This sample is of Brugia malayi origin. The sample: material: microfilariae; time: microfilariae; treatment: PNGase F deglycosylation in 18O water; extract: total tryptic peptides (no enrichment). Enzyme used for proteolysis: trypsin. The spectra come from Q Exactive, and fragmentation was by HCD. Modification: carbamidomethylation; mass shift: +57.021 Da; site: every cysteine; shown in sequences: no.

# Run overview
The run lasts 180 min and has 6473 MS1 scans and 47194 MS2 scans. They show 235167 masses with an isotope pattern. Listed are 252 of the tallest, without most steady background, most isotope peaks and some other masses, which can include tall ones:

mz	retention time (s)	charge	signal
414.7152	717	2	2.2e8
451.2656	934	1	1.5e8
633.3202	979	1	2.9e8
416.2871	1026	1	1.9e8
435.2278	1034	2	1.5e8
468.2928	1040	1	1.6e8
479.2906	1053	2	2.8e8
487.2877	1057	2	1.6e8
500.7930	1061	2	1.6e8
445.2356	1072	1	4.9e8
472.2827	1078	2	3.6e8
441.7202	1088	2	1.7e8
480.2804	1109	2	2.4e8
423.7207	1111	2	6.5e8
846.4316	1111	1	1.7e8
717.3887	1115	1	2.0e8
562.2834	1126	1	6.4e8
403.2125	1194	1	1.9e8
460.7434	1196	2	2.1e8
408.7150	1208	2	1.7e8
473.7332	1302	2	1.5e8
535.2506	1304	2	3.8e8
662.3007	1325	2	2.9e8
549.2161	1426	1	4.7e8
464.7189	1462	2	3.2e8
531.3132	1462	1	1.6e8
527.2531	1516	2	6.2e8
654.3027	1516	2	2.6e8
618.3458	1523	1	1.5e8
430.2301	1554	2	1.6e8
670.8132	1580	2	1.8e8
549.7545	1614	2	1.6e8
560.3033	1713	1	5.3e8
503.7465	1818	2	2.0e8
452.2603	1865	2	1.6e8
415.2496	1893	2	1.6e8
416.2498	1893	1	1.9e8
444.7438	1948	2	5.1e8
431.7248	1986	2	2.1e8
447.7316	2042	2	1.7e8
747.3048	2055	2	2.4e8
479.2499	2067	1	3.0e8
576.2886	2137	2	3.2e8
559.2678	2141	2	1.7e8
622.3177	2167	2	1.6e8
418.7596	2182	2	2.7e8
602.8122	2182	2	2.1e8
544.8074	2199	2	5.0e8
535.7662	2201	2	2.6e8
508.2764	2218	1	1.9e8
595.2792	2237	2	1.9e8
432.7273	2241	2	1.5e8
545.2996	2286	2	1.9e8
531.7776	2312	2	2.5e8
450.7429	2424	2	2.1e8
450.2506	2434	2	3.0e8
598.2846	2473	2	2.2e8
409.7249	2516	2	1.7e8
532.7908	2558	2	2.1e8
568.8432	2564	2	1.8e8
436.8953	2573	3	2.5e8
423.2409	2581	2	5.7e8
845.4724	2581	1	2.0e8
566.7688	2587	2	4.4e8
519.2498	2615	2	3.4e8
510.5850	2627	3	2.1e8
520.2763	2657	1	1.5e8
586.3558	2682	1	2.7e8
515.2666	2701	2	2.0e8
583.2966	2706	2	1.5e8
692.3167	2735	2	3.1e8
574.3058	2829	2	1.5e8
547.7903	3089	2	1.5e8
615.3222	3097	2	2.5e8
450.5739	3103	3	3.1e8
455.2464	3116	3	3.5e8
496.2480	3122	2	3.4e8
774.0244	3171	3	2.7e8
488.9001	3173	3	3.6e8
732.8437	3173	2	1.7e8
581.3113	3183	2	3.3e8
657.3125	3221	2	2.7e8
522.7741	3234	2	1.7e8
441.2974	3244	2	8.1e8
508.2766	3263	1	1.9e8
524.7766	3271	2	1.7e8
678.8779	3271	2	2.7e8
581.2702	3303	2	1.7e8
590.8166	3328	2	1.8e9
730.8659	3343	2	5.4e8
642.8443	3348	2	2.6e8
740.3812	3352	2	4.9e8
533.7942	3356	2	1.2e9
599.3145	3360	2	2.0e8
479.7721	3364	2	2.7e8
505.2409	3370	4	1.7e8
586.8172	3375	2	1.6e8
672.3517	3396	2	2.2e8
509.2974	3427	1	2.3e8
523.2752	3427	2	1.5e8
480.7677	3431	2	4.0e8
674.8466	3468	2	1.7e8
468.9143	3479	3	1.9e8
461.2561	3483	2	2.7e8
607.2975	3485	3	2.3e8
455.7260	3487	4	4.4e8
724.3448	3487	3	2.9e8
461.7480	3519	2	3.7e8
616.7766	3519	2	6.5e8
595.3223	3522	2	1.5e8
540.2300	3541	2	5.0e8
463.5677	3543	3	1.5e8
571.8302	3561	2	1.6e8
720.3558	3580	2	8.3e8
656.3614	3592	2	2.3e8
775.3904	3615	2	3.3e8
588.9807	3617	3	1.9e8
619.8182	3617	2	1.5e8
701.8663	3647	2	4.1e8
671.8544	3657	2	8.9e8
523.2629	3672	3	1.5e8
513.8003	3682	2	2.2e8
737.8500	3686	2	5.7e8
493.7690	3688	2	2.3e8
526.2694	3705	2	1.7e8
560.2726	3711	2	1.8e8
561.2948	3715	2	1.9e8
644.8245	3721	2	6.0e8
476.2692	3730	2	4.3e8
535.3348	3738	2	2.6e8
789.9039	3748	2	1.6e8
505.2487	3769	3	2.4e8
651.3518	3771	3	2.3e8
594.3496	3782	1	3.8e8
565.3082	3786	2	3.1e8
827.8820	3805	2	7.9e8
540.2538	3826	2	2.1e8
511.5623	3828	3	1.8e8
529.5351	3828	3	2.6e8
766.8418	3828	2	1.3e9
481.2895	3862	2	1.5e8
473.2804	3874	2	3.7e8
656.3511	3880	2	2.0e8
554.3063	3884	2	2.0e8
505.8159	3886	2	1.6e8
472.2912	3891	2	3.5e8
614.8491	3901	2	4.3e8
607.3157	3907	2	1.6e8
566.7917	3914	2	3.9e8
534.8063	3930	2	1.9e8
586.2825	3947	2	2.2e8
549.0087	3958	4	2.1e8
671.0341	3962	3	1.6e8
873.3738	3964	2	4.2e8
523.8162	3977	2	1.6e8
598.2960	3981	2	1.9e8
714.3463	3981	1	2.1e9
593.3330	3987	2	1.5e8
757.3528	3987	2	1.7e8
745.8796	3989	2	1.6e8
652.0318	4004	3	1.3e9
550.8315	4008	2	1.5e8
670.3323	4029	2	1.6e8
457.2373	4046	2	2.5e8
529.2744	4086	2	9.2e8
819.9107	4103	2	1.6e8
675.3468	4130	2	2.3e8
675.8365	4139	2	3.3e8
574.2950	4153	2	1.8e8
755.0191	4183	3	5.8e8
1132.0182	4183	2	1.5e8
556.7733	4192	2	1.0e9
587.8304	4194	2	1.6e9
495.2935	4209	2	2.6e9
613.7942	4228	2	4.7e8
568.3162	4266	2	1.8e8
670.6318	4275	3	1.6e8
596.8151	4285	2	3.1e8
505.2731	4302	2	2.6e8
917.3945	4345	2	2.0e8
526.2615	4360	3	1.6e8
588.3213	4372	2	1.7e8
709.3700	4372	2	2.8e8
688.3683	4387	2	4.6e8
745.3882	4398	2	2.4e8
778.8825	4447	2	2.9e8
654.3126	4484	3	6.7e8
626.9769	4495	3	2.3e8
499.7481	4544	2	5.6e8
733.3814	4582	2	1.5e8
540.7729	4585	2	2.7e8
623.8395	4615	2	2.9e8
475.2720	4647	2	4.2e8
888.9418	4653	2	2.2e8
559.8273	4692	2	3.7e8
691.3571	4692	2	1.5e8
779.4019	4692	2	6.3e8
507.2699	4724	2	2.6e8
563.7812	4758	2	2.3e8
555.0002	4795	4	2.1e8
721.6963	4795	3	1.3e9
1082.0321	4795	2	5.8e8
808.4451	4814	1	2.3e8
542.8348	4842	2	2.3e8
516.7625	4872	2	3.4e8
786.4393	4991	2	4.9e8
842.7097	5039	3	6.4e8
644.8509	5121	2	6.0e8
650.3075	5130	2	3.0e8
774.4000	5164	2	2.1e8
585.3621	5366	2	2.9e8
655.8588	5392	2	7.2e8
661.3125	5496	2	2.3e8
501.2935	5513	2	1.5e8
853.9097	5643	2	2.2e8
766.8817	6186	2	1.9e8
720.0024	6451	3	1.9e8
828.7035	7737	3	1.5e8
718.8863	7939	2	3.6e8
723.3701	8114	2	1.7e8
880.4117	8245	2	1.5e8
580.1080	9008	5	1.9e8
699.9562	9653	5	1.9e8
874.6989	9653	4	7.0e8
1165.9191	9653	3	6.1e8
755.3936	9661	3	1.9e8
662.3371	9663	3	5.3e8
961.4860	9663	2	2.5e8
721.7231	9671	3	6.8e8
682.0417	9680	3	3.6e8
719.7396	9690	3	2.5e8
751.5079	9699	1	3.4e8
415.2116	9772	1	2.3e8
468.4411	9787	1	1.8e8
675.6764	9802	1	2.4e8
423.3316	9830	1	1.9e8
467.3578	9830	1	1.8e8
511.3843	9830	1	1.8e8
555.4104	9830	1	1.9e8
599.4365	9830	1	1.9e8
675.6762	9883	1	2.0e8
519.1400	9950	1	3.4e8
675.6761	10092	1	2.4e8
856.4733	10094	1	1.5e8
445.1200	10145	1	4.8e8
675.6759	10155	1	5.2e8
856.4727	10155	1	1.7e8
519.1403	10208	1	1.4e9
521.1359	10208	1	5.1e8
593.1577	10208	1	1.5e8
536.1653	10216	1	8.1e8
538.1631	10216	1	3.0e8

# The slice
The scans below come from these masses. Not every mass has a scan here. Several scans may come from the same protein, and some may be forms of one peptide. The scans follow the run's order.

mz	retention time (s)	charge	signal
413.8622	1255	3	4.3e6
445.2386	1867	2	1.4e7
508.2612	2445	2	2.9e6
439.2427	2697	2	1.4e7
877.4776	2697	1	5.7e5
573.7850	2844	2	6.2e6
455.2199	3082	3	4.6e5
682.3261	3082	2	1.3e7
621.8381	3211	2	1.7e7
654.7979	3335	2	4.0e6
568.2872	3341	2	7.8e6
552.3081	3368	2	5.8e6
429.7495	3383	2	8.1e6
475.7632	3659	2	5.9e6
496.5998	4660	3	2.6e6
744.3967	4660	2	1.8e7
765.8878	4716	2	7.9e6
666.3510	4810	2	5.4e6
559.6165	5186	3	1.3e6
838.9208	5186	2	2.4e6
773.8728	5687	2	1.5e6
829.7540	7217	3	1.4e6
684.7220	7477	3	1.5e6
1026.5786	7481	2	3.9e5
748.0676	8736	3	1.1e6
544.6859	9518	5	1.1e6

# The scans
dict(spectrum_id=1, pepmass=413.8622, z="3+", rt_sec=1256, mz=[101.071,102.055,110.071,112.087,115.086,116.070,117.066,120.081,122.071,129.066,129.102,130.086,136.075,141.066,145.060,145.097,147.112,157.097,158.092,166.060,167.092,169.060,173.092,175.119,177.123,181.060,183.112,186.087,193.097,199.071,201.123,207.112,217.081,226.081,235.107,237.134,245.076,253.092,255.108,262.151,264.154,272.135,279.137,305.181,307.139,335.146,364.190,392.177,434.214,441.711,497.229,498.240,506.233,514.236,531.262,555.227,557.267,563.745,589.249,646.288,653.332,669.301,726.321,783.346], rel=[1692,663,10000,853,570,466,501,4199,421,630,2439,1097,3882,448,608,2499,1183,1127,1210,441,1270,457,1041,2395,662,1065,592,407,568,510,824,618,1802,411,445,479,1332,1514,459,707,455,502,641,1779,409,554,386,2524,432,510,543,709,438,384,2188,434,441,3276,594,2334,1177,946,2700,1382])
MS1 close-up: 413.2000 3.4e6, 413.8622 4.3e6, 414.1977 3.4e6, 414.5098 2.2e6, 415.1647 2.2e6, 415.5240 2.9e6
Likeliest peptide: IDEVHDNQNR (firm, 99%)
Assignments:
101.071 immonium Q
102.055 immonium E
110.071 immonium H
112.087 immonium R-NH3
158.092 y1-NH3
175.119 y1
201.123 a2
272.135 y2-NH3
392.177 y6++
441.711 y7++
497.229 y8-H2O++
506.233 y8++
514.236 y4-NH3
531.262 y4
555.227 y9-NH3++
563.745 y9++
646.288 y5
783.346 y6

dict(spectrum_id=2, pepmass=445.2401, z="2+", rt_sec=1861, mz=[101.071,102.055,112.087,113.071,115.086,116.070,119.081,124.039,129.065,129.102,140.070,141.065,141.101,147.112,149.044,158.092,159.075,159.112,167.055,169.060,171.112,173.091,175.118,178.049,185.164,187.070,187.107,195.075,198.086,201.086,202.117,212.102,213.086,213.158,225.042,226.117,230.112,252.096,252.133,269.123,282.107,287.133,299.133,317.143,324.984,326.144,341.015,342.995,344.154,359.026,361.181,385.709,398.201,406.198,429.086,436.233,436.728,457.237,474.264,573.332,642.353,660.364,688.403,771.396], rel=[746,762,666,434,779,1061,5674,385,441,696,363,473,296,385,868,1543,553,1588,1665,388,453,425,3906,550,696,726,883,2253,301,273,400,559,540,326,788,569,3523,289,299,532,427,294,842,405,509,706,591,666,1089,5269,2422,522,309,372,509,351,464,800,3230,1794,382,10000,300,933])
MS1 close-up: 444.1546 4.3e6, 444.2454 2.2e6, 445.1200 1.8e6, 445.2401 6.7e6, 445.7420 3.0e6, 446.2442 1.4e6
Likeliest peptide: TQSVLGER (firm, 99%)
Assignments:
101.071 immonium Q
102.055 immonium E
112.087 immonium R-NH3
158.092 y1-NH3
159.075 int. GE-CO
159.112 int. SV-CO
169.060 int. GE-H2O
171.112 int. LG
175.118 y1
185.164 int. VL-CO
187.070 int. GE
187.107 int. SV
202.117 a2
212.102 b2-H2O
213.086 b2-NH3
213.158 int. VL
230.112 b2
287.133 y2-NH3
299.133 b3-H2O
317.143 b3
344.154 y3-NH3
361.181 y3
385.709 y7-H2O++
398.201 b4-H2O
436.233 prec-H2O++
436.728 prec-NH3++
457.237 y4-NH3
474.264 y4
573.332 y5
642.353 y6-H2O
660.364 y6
771.396 y7-NH3

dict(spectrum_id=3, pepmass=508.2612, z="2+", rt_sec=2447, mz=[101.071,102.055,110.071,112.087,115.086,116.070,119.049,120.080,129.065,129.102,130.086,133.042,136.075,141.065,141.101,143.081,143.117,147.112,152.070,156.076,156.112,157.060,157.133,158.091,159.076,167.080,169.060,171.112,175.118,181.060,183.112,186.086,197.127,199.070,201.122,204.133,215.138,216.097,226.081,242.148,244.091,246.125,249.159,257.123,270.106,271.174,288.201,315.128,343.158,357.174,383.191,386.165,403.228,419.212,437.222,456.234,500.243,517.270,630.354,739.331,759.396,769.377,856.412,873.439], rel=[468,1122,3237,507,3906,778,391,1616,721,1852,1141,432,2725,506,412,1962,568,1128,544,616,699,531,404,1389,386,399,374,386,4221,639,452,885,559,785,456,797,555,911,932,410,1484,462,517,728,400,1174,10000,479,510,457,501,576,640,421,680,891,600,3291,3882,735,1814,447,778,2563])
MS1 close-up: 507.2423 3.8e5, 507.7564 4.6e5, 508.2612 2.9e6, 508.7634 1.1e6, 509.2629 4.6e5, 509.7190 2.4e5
Likeliest peptide: AANELNDLR (firm, 99%)
Assignments:
102.055 immonium E
112.087 immonium R-NH3
115.086 a2
143.081 b2
158.091 y1-NH3
175.118 y1
186.086 int. AN
216.097 int. NE-CO
226.081 int. NE-H2O
244.091 int. NE
257.123 b3
271.174 y2-NH3
288.201 y2
315.128 int. ANE
343.158 int. LND
357.174 int. NEL
386.165 b4
403.228 y3
437.222 y7++
500.243 y4-NH3
517.270 y4
630.354 y5
759.396 y6
856.412 y7-NH3
873.439 y7

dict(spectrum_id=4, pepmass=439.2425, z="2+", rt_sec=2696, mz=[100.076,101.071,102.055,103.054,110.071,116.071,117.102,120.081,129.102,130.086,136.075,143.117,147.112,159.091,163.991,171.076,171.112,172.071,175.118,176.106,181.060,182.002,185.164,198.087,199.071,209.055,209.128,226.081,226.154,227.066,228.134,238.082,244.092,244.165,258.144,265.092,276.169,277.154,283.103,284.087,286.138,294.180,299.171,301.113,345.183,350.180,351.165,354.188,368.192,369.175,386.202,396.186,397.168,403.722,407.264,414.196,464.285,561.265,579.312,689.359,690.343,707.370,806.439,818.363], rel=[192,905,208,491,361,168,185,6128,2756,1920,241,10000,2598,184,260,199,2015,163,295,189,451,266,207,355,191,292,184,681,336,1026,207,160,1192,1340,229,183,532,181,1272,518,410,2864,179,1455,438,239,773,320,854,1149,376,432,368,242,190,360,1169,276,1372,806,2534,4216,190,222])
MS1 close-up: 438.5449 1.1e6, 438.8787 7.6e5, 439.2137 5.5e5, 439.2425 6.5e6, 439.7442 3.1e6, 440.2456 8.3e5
Likeliest peptide: AVQDGIFK (firm, 99%)
Assignments:
101.071 immonium Q
120.081 immonium F
129.102 y1-H2O
130.086 y1-NH3
143.117 a2
147.112 y1
171.112 b2
228.134 int. VQ
244.092 int. QD
276.169 y2-H2O
277.154 y2-NH3
286.138 int. DGI
294.180 y2
299.171 b3
301.113 int. QDG
345.183 y6-H2O++
354.188 y6++
386.202 a4
396.186 b4-H2O
397.168 b4-NH3
403.722 y7++
407.264 y3
414.196 b4
464.285 y4
579.312 y5
689.359 y6-H2O
690.343 y6-NH3
707.370 y6
806.439 y7

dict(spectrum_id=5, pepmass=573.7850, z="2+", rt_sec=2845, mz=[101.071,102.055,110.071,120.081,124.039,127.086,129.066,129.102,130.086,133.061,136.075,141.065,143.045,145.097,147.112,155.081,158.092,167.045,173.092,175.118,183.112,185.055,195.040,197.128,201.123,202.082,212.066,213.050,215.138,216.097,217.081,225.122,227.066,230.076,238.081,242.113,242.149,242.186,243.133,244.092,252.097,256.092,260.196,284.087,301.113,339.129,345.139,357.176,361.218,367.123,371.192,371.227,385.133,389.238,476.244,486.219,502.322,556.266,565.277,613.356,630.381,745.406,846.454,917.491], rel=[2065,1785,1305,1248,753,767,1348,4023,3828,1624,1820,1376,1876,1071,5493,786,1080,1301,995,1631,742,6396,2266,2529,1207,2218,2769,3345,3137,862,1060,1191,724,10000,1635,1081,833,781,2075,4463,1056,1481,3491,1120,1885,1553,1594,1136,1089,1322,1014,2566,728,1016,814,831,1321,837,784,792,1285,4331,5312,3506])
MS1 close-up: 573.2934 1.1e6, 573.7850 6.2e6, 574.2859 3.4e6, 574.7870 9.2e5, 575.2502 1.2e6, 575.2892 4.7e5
Likeliest peptide: DNATDQLEIK (firm, 99%)
Assignments:
101.071 immonium Q
102.055 immonium E
129.102 y1-H2O
130.086 y1-NH3
145.097 int. AT-CO
147.112 y1
155.081 int. AT-H2O
173.092 int. AT
202.082 a2
212.066 b2-H2O
213.050 b2-NH3
215.138 int. LE-CO
216.097 int. DQ-CO
217.081 int. TD
225.122 int. LE-H2O
230.076 b2
242.149 int. QL
242.186 y2-H2O
243.133 int. LE
244.092 int. DQ
260.196 y2
284.087 b3-NH3
301.113 b3
345.139 int. TDQ
357.176 int. DQL
371.192 int. QLE
371.227 y3-H2O
385.133 b4-NH3
389.238 y3
486.219 int. DQLE
502.322 y4
613.356 y5-NH3
630.381 y5
745.406 y6
846.454 y7
917.491 y8

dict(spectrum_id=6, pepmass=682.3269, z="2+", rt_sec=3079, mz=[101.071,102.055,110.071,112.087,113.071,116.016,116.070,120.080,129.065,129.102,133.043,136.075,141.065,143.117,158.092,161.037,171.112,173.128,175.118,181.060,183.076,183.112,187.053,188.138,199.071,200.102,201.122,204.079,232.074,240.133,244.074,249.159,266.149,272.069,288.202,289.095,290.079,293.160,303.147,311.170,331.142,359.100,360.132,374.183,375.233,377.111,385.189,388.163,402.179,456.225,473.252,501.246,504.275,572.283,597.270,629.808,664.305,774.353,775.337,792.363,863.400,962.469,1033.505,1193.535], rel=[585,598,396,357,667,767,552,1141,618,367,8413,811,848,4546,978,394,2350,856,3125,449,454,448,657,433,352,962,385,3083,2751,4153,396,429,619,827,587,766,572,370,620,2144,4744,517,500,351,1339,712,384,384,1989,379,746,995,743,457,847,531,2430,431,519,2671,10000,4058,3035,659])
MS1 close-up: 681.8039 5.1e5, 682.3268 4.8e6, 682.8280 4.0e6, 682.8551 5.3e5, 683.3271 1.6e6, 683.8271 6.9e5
Likeliest peptide: GLCAVAQCESLR (firm, 99%)
Assignments:
101.071 immonium Q
102.055 immonium E
112.087 immonium R-NH3
133.043 immonium C(cam)
143.117 a2
158.092 y1-NH3
171.112 b2
173.128 int. SL-CO
175.118 y1
183.112 int. SL-H2O
200.102 int. AQ
201.122 int. SL
204.079 int. CA-CO
232.074 int. CA
272.069 int. CE-H2O
288.202 y2
289.095 int. QC
290.079 int. CE
303.147 a3
331.142 b3
359.100 int. CES-H2O
360.132 int. AQC
374.183 a4
375.233 y3
377.111 int. CES
402.179 b4
473.252 a5
501.246 b5
504.275 y4
572.283 b6
597.270 y10++
664.305 y5
774.353 y6-H2O
775.337 y6-NH3
792.363 y6
863.400 y7
962.469 y8
1033.505 y9
1193.535 y10

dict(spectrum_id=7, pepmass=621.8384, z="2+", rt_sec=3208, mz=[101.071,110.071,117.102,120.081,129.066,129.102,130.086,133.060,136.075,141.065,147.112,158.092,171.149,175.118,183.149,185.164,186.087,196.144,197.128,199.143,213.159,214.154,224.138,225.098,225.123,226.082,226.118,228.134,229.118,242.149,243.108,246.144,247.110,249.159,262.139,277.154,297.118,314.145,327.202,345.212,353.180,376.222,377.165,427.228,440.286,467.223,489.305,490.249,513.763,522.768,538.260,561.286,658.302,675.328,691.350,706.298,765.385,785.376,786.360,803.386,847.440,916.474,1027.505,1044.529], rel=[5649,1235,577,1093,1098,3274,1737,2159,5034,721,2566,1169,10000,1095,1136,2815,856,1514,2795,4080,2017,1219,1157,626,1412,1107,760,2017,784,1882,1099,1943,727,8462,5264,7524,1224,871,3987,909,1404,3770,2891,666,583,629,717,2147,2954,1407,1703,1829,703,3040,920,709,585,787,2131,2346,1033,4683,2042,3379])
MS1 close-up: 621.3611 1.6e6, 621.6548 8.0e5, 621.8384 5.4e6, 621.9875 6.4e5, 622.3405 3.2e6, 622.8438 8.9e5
Likeliest peptide: VVQLQNALDDK (firm, 99%)
Assignments:
101.071 immonium Q
129.102 y1-H2O
130.086 y1-NH3
147.112 y1
158.092 int. NA-CO
171.149 a2
186.087 int. NA
199.143 b2
214.154 int. QL-CO
228.134 int. VQ
229.118 int. LD
242.149 int. QL
243.108 int. QN
262.139 y2
314.145 int. QNA
327.202 b3
377.165 y3
427.228 int. LQNA
440.286 b4
490.249 y4
513.763 y9-H2O++
522.768 y9++
561.286 y5
658.302 y6-NH3
675.328 y6
785.376 y7-H2O
786.360 y7-NH3
803.386 y7
916.474 y8
1027.505 y9-NH3
1044.529 y9

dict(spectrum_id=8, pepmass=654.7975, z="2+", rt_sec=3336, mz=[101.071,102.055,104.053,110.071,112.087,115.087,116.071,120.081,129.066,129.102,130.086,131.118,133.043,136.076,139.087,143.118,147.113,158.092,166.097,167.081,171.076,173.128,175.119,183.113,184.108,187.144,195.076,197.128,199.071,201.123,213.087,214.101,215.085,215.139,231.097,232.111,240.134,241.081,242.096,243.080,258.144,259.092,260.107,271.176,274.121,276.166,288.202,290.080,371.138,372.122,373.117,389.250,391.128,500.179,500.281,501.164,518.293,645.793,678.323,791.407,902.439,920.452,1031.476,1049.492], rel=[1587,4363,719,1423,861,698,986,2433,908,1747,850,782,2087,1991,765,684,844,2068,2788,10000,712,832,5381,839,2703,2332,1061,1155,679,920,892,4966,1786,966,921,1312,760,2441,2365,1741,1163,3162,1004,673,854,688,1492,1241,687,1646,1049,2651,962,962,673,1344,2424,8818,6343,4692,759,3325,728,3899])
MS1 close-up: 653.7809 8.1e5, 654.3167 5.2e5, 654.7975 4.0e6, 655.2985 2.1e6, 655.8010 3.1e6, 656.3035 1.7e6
Likeliest peptide: QMEELCETLR (firm, 99%)
Assignments:
101.071 a1
102.055 immonium E
104.053 immonium M
112.087 immonium R-NH3
133.043 immonium C(cam)
158.092 y1-NH3
175.119 y1
187.144 int. TL-CO
197.128 int. TL-H2O
213.087 int. ET-H2O
215.139 int. TL
231.097 int. ET
232.111 a2
241.081 int. EE-H2O
242.096 b2-H2O
243.080 b2-NH3
259.092 int. EE
260.107 b2
271.176 y2-NH3
274.121 int. LC
288.202 y2
290.080 int. CE
371.138 b3-H2O
372.122 b3-NH3
373.117 int. CET-H2O
389.250 y3
391.128 int. CET
500.179 b4-H2O
500.281 y4-H2O
501.164 b4-NH3
518.293 y4
645.793 prec-H2O++
678.323 y5
791.407 y6
902.439 y7-H2O
920.452 y7
1031.476 y8-H2O
1049.492 y8

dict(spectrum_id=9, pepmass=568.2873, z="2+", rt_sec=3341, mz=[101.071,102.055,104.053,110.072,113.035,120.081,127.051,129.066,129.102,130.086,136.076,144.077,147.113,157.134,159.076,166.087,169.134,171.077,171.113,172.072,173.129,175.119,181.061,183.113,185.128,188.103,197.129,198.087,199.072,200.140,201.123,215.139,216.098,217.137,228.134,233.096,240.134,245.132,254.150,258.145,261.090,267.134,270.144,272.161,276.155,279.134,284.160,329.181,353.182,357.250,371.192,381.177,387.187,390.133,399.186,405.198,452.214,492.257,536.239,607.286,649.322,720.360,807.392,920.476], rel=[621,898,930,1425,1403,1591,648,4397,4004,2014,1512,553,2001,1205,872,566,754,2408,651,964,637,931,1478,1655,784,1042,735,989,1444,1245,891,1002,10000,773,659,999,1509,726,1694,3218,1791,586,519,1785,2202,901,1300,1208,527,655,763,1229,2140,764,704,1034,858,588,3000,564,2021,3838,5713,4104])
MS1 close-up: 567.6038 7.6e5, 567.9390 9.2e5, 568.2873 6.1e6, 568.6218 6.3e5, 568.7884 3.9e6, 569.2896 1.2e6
Likeliest peptide: TNLSAIMEEK (firm, 99%)
Assignments:
102.055 immonium E
104.053 immonium M
129.102 y1-H2O
130.086 y1-NH3
147.113 y1
157.134 int. AI-CO
159.076 int. SA
173.129 int. LS-CO
183.113 int. LS-H2O
185.128 int. AI
188.103 a2
198.087 b2-H2O
199.072 b2-NH3
200.140 int. NL-CO
201.123 int. LS
216.098 b2
217.137 int. IM-CO
228.134 int. NL
233.096 int. ME-CO
245.132 int. IM
254.150 int. LSA-H2O
258.145 y2-H2O
261.090 int. ME
272.161 int. LSA
276.155 y2
329.181 b3
387.187 y3-H2O
390.133 int. MEE
399.186 b4-NH3
405.198 y3
536.239 y4
649.322 y5
720.360 y6
807.392 y7
920.476 y8

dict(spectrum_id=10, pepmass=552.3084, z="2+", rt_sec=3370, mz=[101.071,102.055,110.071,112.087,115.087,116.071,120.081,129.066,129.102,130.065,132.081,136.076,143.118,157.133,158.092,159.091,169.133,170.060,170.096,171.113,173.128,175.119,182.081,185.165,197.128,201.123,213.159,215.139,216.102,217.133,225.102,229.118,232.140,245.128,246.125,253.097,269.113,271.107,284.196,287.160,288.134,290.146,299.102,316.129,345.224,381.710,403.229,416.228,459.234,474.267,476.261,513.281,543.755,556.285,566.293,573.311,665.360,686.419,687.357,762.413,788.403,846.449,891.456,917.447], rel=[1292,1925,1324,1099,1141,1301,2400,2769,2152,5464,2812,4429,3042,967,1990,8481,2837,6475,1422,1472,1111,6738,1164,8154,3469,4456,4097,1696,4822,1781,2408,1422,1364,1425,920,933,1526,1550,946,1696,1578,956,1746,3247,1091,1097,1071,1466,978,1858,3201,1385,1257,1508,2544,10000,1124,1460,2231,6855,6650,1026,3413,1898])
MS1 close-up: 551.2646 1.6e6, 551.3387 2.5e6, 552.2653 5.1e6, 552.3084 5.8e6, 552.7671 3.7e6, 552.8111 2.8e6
Likeliest peptide: IVEPVYIDR (firm, 99%)
Assignments:
102.055 immonium E
112.087 immonium R-NH3
136.076 immonium Y
158.092 y1-NH3
175.119 y1
185.165 a2
213.159 b2
290.146 y2
381.710 y6++
403.229 y3
566.293 y4
665.360 y5
762.413 y6
891.456 y7
Another precursor seems to contribute: WETNPPFGR, 2+, precursor 552.27. Ions: y2 232.140, b2 316.129, y4 476.261, y5 573.311, y6 687.357, y7 788.403, y8 917.447

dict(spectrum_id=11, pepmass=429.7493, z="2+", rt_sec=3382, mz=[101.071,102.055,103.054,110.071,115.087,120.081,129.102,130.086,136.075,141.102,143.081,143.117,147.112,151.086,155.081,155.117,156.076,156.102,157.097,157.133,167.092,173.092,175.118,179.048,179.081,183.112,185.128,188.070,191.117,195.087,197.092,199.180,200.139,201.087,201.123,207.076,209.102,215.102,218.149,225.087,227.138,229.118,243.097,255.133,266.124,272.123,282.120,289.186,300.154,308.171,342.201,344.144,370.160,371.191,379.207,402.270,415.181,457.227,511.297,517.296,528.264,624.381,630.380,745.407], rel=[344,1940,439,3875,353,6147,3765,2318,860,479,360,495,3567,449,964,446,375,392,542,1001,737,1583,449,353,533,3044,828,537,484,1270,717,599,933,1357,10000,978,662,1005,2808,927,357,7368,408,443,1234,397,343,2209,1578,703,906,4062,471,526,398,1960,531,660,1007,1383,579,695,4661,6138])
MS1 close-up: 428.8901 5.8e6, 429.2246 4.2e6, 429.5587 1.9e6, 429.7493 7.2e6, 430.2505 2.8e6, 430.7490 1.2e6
Likeliest peptide: IDLDLAAK (firm, 99%)
Assignments:
115.087 int. AA-CO
129.102 y1-H2O
130.086 y1-NH3
143.081 int. AA
147.112 y1
157.133 int. LA-CO
185.128 int. LA
200.139 y2-H2O
201.123 a2
218.149 y2
229.118 b2
289.186 y3
300.154 int. DLA
342.201 b3
344.144 int. DLD
371.191 int. DLAA
402.270 y4
457.227 b4
517.296 y5
630.380 y6
745.407 y7

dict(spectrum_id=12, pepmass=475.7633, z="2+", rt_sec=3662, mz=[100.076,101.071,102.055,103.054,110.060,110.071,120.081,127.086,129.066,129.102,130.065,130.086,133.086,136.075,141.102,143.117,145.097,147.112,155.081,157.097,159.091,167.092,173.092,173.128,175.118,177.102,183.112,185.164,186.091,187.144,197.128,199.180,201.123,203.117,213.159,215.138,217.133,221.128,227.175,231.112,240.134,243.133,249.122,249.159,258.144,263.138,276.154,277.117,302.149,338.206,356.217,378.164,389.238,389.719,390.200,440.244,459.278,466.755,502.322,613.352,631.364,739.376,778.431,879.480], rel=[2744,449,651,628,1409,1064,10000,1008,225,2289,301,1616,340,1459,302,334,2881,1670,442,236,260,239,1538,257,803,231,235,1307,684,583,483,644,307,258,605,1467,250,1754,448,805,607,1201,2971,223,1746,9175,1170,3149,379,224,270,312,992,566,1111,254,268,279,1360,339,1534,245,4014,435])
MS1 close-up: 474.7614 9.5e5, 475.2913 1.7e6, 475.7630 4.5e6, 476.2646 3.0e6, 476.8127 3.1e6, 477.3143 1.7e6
Likeliest peptide: ATFELLEK (firm, 99%)
Assignments:
102.055 immonium E
120.081 immonium F
129.102 y1-H2O
130.086 y1-NH3
145.097 a2
147.112 y1
155.081 b2-H2O
173.092 b2
199.180 int. LL-CO
215.138 int. EL-CO
221.128 int. TF-CO
227.175 int. LL
231.112 int. TF-H2O
243.133 int. EL
249.122 int. TF
258.144 y2-H2O
276.154 y2
277.117 int. FE
302.149 b3-H2O
338.206 int. ELL-H2O
356.217 int. ELL
378.164 int. TFE
389.238 y3
389.719 y6++
390.200 int. FEL
440.244 y7++
466.755 prec-H2O++
502.322 y4
613.352 y5-H2O
631.364 y5
778.431 y6
879.480 y7

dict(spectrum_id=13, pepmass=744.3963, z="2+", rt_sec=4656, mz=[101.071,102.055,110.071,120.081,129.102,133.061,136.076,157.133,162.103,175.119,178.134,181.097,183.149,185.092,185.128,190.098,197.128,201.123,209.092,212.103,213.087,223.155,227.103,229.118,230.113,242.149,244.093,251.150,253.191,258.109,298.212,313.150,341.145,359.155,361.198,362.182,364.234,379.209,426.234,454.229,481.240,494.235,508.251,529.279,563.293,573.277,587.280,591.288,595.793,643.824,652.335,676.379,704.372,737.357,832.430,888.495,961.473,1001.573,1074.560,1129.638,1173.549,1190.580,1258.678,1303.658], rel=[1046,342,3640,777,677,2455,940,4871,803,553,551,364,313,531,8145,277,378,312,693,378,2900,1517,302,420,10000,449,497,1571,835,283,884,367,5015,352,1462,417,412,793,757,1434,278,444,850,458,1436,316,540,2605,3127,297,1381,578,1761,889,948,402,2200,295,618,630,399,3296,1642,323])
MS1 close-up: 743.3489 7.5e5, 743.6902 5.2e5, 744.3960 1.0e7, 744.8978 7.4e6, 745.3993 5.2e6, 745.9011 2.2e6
Likeliest peptide: IALPDQIHIQEPN (firm, 99%)
Assignments:
101.071 immonium Q
102.055 immonium E
110.071 immonium H
133.061 y1
157.133 a2
185.128 b2
209.092 int. EP-H2O
212.103 y2-H2O
213.087 y2-NH3
223.155 int. IH-CO
227.103 int. EP
230.113 y2
242.149 int. QI
244.093 int. DQ
251.150 int. IH
258.109 int. QE
298.212 b3
341.145 y3-H2O
359.155 y3
364.234 int. IHI
379.209 int. QIH
454.229 int. LPDQ
481.240 y8-NH3++
494.235 int. DQIH
508.251 int. HIQE
587.280 y10-NH3++
591.288 int. PDQIH
595.793 y10++
643.824 y11-NH3++
652.335 y11++
704.372 int. PDQIHI
737.357 y6
832.430 y7-H2O
888.495 b8
961.473 y8-NH3
1001.573 b9
1129.638 b10
1173.549 y10-NH3
1190.580 y10
1258.678 b11
1303.658 y11

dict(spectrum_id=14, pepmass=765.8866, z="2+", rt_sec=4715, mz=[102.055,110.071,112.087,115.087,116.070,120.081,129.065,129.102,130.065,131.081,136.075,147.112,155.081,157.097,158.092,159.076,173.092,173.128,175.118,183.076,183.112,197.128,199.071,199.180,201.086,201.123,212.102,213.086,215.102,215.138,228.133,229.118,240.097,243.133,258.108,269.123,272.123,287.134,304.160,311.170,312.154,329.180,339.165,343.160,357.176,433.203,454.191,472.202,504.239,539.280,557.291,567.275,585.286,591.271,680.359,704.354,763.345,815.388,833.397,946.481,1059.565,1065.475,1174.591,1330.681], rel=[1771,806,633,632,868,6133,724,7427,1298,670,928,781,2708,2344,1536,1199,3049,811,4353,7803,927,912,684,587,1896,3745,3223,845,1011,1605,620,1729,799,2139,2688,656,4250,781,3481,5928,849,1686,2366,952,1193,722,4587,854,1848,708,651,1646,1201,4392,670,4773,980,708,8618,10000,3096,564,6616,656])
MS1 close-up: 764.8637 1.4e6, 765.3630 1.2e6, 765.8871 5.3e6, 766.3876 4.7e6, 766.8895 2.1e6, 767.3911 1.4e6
Likeliest peptide: EAGVDIIELSAEER (firm, 99%)
Assignments:
102.055 a1
112.087 immonium R-NH3
129.065 int. AG
129.102 int. GV-CO
131.081 int. SA-CO
157.097 int. GV
158.092 y1-NH3
159.076 int. SA
173.092 a2
173.128 int. LS-CO
175.118 y1
183.076 b2-H2O
183.112 int. LS-H2O
201.086 b2
201.123 int. LS
215.102 int. VD
215.138 int. IE-CO
228.133 int. AGV
229.118 int. DI
240.097 b3-H2O
243.133 int. IE
258.108 b3
272.123 int. GVD
287.134 y2-NH3
304.160 y2
329.180 a4
339.165 b4-H2O
343.160 int. AGVD
357.176 b4
433.203 y3
454.191 b5-H2O
472.202 b5
504.239 y4
557.291 a6
567.275 b6-H2O
585.286 b6
591.271 y5
680.359 b7-H2O
704.354 y6
815.388 y7-H2O
833.397 y7
946.481 y8
1059.565 y9
1174.591 y10
1330.681 y12

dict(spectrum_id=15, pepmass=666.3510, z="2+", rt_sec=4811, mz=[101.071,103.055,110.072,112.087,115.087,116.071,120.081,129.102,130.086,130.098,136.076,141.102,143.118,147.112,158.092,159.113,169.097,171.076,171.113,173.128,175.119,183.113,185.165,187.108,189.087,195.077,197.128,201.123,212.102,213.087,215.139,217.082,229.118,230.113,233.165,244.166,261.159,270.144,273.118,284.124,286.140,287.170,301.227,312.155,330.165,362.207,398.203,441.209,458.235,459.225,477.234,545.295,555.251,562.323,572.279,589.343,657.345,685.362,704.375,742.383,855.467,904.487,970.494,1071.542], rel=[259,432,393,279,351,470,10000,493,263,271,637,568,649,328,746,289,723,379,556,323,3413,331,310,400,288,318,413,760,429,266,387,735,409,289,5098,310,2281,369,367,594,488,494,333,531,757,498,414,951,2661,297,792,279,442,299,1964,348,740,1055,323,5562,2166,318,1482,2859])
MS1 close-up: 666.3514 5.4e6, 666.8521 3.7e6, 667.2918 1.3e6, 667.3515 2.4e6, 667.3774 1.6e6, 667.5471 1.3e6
Likeliest peptide: FLTDLGLNPADR (firm, 99%)
Assignments:
112.087 immonium R-NH3
120.081 immonium F
141.102 int. PA-CO
143.118 int. LG-CO
158.092 y1-NH3
169.097 int. PA
171.113 int. LG
175.119 y1
189.087 int. TD-CO
197.128 int. LT-H2O
201.123 int. DL-CO
212.102 int. NP
215.139 int. LT
217.082 int. TD
229.118 int. DL
233.165 a2
261.159 b2
273.118 y2-NH3
284.124 int. PAD
286.140 int. DLG
312.155 int. LTD-H2O
330.165 int. LTD
362.207 b3
441.209 y4-NH3
458.235 y4
459.225 b4-H2O
477.234 b4
555.251 y5-NH3
572.279 y5
657.345 prec-H2O++
685.362 y6
742.383 y7
855.467 y8
970.494 y9
1071.542 y10

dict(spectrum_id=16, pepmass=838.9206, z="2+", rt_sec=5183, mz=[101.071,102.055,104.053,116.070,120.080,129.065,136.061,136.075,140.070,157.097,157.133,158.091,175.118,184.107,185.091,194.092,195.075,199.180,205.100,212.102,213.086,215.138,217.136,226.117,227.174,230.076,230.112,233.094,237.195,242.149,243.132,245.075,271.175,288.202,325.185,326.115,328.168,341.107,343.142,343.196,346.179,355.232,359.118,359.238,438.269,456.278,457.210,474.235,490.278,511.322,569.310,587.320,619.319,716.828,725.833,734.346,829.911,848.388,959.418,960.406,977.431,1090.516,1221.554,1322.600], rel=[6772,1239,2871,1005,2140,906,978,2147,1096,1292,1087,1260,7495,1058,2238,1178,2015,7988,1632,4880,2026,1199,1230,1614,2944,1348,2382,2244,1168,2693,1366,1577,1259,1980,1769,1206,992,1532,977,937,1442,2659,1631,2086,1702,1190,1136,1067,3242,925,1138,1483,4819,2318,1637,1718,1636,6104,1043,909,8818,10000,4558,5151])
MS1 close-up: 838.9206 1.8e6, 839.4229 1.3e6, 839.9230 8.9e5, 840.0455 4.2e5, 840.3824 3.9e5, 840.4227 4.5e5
Likeliest peptide: LLQTMLENDEMAIR (firm, 99%)
Assignments:
101.071 immonium Q
102.055 immonium E
104.053 immonium M
158.091 y1-NH3
175.118 y1
199.180 a2
205.100 int. TM-CO
212.102 int. QT-H2O
215.138 int. LE-CO
227.174 b2
230.076 int. ND
230.112 int. QT
233.094 int. TM
242.149 int. LQ
243.132 int. LE
245.075 int. DE
271.175 y2-NH3
288.202 y2
325.185 int. LQT-H2O
328.168 int. TML-H2O
341.107 int. END-H2O
343.196 int. LQT
346.179 int. TML
355.232 b3
359.118 int. END
359.238 y3
438.269 b4-H2O
456.278 b4
474.235 int. LQTM
490.278 y4
569.310 b5-H2O
587.320 b5
619.319 y5
716.828 y12-H2O++
725.833 y12++
734.346 y6
829.911 prec-H2O++
848.388 y7
959.418 y8-H2O
960.406 y8-NH3
977.431 y8
1090.516 y9
1221.554 y10
1322.600 y11

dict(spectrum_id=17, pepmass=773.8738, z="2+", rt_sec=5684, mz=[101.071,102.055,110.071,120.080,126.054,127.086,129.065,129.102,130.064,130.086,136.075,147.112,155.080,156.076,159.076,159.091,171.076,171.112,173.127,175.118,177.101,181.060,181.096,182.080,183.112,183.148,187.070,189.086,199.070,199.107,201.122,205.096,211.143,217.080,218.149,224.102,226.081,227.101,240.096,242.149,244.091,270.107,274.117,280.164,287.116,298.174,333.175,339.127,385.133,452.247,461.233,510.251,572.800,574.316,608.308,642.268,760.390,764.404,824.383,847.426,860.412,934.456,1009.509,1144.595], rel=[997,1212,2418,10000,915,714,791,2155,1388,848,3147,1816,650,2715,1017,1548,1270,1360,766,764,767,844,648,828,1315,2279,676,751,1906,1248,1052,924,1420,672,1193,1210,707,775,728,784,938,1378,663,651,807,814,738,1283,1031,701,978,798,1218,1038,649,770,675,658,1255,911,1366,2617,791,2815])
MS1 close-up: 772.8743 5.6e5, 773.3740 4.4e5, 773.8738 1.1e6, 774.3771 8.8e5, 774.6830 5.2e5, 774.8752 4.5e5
Likeliest peptide: FGFADGTVELYAEK (good, 90%)
Assignments:
102.055 immonium E
120.080 immonium F
129.102 y1-H2O
130.086 y1-NH3
136.075 immonium Y
147.112 y1
177.101 a2
205.096 b2
244.091 int. ADG
510.251 y4
1009.509 y9

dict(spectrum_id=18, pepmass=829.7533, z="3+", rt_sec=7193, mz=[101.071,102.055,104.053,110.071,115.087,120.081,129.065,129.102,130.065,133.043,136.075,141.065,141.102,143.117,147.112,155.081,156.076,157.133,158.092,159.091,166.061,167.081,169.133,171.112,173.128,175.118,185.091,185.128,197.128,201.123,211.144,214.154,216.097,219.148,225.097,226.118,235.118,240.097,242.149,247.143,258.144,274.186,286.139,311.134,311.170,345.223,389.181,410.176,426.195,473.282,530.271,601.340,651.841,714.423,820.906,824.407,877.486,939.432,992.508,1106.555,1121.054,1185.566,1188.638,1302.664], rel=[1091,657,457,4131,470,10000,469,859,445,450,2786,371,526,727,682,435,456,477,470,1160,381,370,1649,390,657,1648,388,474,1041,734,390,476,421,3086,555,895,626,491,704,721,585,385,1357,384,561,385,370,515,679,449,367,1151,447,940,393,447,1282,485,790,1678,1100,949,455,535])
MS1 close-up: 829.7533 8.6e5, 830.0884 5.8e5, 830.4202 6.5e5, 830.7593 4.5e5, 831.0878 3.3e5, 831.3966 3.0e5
Likeliest peptide: FVDGLMIHSGQPVNDYIQQAVR (firm, 99%)
Assignments:
101.071 immonium Q
104.053 immonium M
110.071 immonium H
120.081 immonium F
136.075 immonium Y
143.117 int. GL-CO
158.092 y1-NH3
169.133 int. PV-CO
171.112 int. GL
175.118 y1
197.128 int. PV
214.154 int. IQ-CO
219.148 a2
225.097 int. HS
226.118 int. QP
242.149 int. IQ
247.143 b2
274.186 y2
286.139 int. DGL
311.170 int. PVN
345.223 y3
410.176 int. HSGQ
426.195 int. PVND
473.282 y4
601.340 y5
651.841 y11++
714.423 y6
877.486 y7
992.508 y8
1106.555 y9
1121.054 y20++
1185.566 b11
1302.664 y11

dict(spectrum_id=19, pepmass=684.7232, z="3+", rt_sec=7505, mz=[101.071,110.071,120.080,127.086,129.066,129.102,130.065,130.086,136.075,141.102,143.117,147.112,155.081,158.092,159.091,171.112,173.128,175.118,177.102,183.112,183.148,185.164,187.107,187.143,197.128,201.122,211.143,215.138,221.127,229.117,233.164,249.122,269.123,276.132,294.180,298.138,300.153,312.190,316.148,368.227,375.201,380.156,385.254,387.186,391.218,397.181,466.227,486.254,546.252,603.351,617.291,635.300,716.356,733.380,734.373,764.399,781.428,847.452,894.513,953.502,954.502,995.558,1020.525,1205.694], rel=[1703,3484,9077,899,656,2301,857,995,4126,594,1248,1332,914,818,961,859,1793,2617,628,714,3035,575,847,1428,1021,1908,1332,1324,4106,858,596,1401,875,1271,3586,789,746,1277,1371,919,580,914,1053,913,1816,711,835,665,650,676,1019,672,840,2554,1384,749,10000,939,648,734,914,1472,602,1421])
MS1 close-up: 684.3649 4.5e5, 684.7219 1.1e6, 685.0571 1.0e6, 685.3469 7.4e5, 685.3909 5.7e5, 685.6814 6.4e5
Likeliest peptide: TFSDLAVIPITLPGNQPLR (firm, 99%)
Assignments:
101.071 immonium Q
120.080 immonium F
127.086 int. PG-CO
143.117 int. AV-CO
155.081 int. PG
158.092 y1-NH3
171.112 int. AV
175.118 y1
183.148 int. IP-CO
187.143 int. IT-CO
197.128 int. IT-H2O
201.122 int. DL-CO
211.143 int. IP
215.138 int. IT
221.127 a2
229.117 int. DL
249.122 b2
269.123 int. PGN
294.180 int. PIT-H2O
298.138 int. SDL-H2O
300.153 int. DLA
312.190 int. PIT
316.148 int. SDL
368.227 y3-NH3
385.254 y3
387.186 int. SDLA
391.218 y7++
397.181 int. PGNQ
546.252 b5-H2O
603.351 y11++
617.291 b6-H2O
635.300 b6
716.356 b7-H2O
734.373 b7
764.399 y7-NH3
781.428 y7
847.452 b8
894.513 y8
995.558 y9
1205.694 y11

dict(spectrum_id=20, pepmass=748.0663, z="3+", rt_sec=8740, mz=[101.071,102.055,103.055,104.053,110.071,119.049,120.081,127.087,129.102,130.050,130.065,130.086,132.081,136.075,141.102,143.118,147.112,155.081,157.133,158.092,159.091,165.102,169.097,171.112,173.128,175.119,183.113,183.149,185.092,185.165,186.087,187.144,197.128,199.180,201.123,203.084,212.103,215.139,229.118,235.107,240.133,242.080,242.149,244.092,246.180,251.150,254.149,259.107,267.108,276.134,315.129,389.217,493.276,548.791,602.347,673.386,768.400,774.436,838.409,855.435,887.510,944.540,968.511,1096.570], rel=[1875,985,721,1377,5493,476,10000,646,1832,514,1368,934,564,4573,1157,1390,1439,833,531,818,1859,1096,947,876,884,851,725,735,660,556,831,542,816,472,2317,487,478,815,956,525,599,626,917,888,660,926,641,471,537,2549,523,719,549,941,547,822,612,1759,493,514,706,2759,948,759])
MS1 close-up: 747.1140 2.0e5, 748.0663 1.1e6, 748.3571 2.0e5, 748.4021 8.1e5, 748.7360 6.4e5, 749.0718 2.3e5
Likeliest peptide: FQILHESLQMAGITANELVK (firm, 99%)
Assignments:
101.071 immonium Q
102.055 immonium E
104.053 immonium M
110.071 immonium H
120.081 immonium F
129.102 y1-H2O
130.086 y1-NH3
143.118 int. GI-CO
147.112 y1
158.092 int. AN-CO
171.112 int. GI
173.128 int. SL-CO
183.113 int. SL-H2O
186.087 int. AN
187.144 int. IT-CO
197.128 int. IT-H2O
201.123 int. SL
203.084 int. MA
215.139 int. IT
242.149 int. QI
244.092 int. NE
246.180 y2
251.150 int. LH
259.107 b2-NH3
267.108 int. HE
276.134 b2
315.129 int. ANE
389.217 b3
493.276 int. ILHE
548.791 b9++
602.347 y5
673.386 y6
768.400 b6
774.436 y7
838.409 b7-NH3
855.435 b7
887.510 y8
944.540 y9
968.511 b8
1096.570 b9

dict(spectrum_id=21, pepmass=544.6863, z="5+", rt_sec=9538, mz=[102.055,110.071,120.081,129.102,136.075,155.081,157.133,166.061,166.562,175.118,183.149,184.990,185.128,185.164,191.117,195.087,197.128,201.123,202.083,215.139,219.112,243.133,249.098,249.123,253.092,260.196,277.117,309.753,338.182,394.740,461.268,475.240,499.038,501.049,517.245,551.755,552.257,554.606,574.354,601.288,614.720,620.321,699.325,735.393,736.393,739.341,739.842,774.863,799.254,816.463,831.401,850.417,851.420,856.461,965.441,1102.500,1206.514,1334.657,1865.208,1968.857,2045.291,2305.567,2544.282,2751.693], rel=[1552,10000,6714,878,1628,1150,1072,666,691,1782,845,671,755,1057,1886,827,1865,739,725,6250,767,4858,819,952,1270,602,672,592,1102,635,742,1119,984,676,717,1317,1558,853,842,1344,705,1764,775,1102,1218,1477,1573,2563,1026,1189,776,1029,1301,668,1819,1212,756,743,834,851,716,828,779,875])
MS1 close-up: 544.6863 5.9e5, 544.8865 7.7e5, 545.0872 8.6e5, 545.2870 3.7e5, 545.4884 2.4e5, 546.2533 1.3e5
Likeliest peptide: unknown

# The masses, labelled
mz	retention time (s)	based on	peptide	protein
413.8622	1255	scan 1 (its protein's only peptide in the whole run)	IDEVHDNQNR	bma-hrpk-1.1 (rests on one peptide)
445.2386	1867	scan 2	TQSVLGER	bma-rps-3
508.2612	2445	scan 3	AANELNDLR	Nuclear anchorage defective protein ANC-1, putative (A0A4E9FIL2)
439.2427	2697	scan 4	AVQDGIFK	bma-rps-3
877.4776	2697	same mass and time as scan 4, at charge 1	AVQDGIFK	bma-rps-3
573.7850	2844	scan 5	DNATDQLEIK	Nuclear anchorage defective protein ANC-1, putative (A0A4E9FIL2)
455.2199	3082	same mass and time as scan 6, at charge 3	GLCAVAQCESLR	bma-rps-3
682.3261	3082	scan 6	GLCAVAQCESLR	bma-rps-3
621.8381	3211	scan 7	VVQLQNALDDK	Nuclear anchorage defective protein ANC-1, putative (A0A4E9FIL2)
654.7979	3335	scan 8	QMEELCETLR	ATP-dependent DNA helicase (A0A1P6C2A9)
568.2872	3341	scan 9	TNLSAIMEEK	Nuclear anchorage defective protein ANC-1, putative (A0A4E9FIL2)
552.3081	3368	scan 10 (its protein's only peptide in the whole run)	IVEPVYIDR	bma-qars-1 (rests on one peptide)
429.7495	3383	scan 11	IDLDLAAK	ATP-dependent DNA helicase (A0A1P6C2A9)
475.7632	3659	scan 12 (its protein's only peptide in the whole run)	ATFELLEK	bma-cdc-5l (rests on one peptide)
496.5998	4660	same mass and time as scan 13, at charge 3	IALPDQIHIQEPN	bma-rps-3
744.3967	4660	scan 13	IALPDQIHIQEPN	bma-rps-3
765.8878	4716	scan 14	EAGVDIIELSAEER	ATP-dependent DNA helicase (A0A1P6C2A9)
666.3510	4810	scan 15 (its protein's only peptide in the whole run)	FLTDLGLNPADR	bma-dcn-1 (rests on one peptide)
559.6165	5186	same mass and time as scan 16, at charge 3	LLQTMLENDEMAIR	Nuclear anchorage defective protein ANC-1, putative (A0A4E9FIL2)
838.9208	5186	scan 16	LLQTMLENDEMAIR	Nuclear anchorage defective protein ANC-1, putative (A0A4E9FIL2)
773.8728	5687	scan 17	FGFADGTVELYAEK	bma-rps-3
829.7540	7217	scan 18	FVDGLMIHSGQPVNDYIQQAVR	bma-rps-3
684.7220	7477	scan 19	TFSDLAVIPITLPGNQPLR	ATP-dependent DNA helicase (A0A1P6C2A9)
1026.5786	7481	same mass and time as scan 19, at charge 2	TFSDLAVIPITLPGNQPLR	ATP-dependent DNA helicase (A0A1P6C2A9)
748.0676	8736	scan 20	FQILHESLQMAGITANELVK	ATP-dependent DNA helicase (A0A1P6C2A9)
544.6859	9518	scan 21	not assigned	-

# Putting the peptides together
- Scans 2, 4, 6, 13, 17 and 18: 6 peptides of 40S ribosomal protein S3 (bma-rps-3, A0A0J9XU21). These scans cover residues 14-21, 58-65, 80-93, 98-109, 155-176 and 205-217 of its 250 residues.
- Scans 3, 5, 7, 9 and 16: 5 peptides of Nuclear anchorage defective protein ANC-1, putative (Bm11366, A0A4E9FIL2). These scans cover residues 2685-2695, 2949-2962, 2992-3001, 3029-3037 and 3266-3275 of its 9829 residues.
- Scans 8, 11, 14, 19 and 20: 5 peptides of ATP-dependent DNA helicase (Bm4769, A0A1P6C2A9). These scans cover residues 634-665, 757-775 and 840-859 of its 881 residues.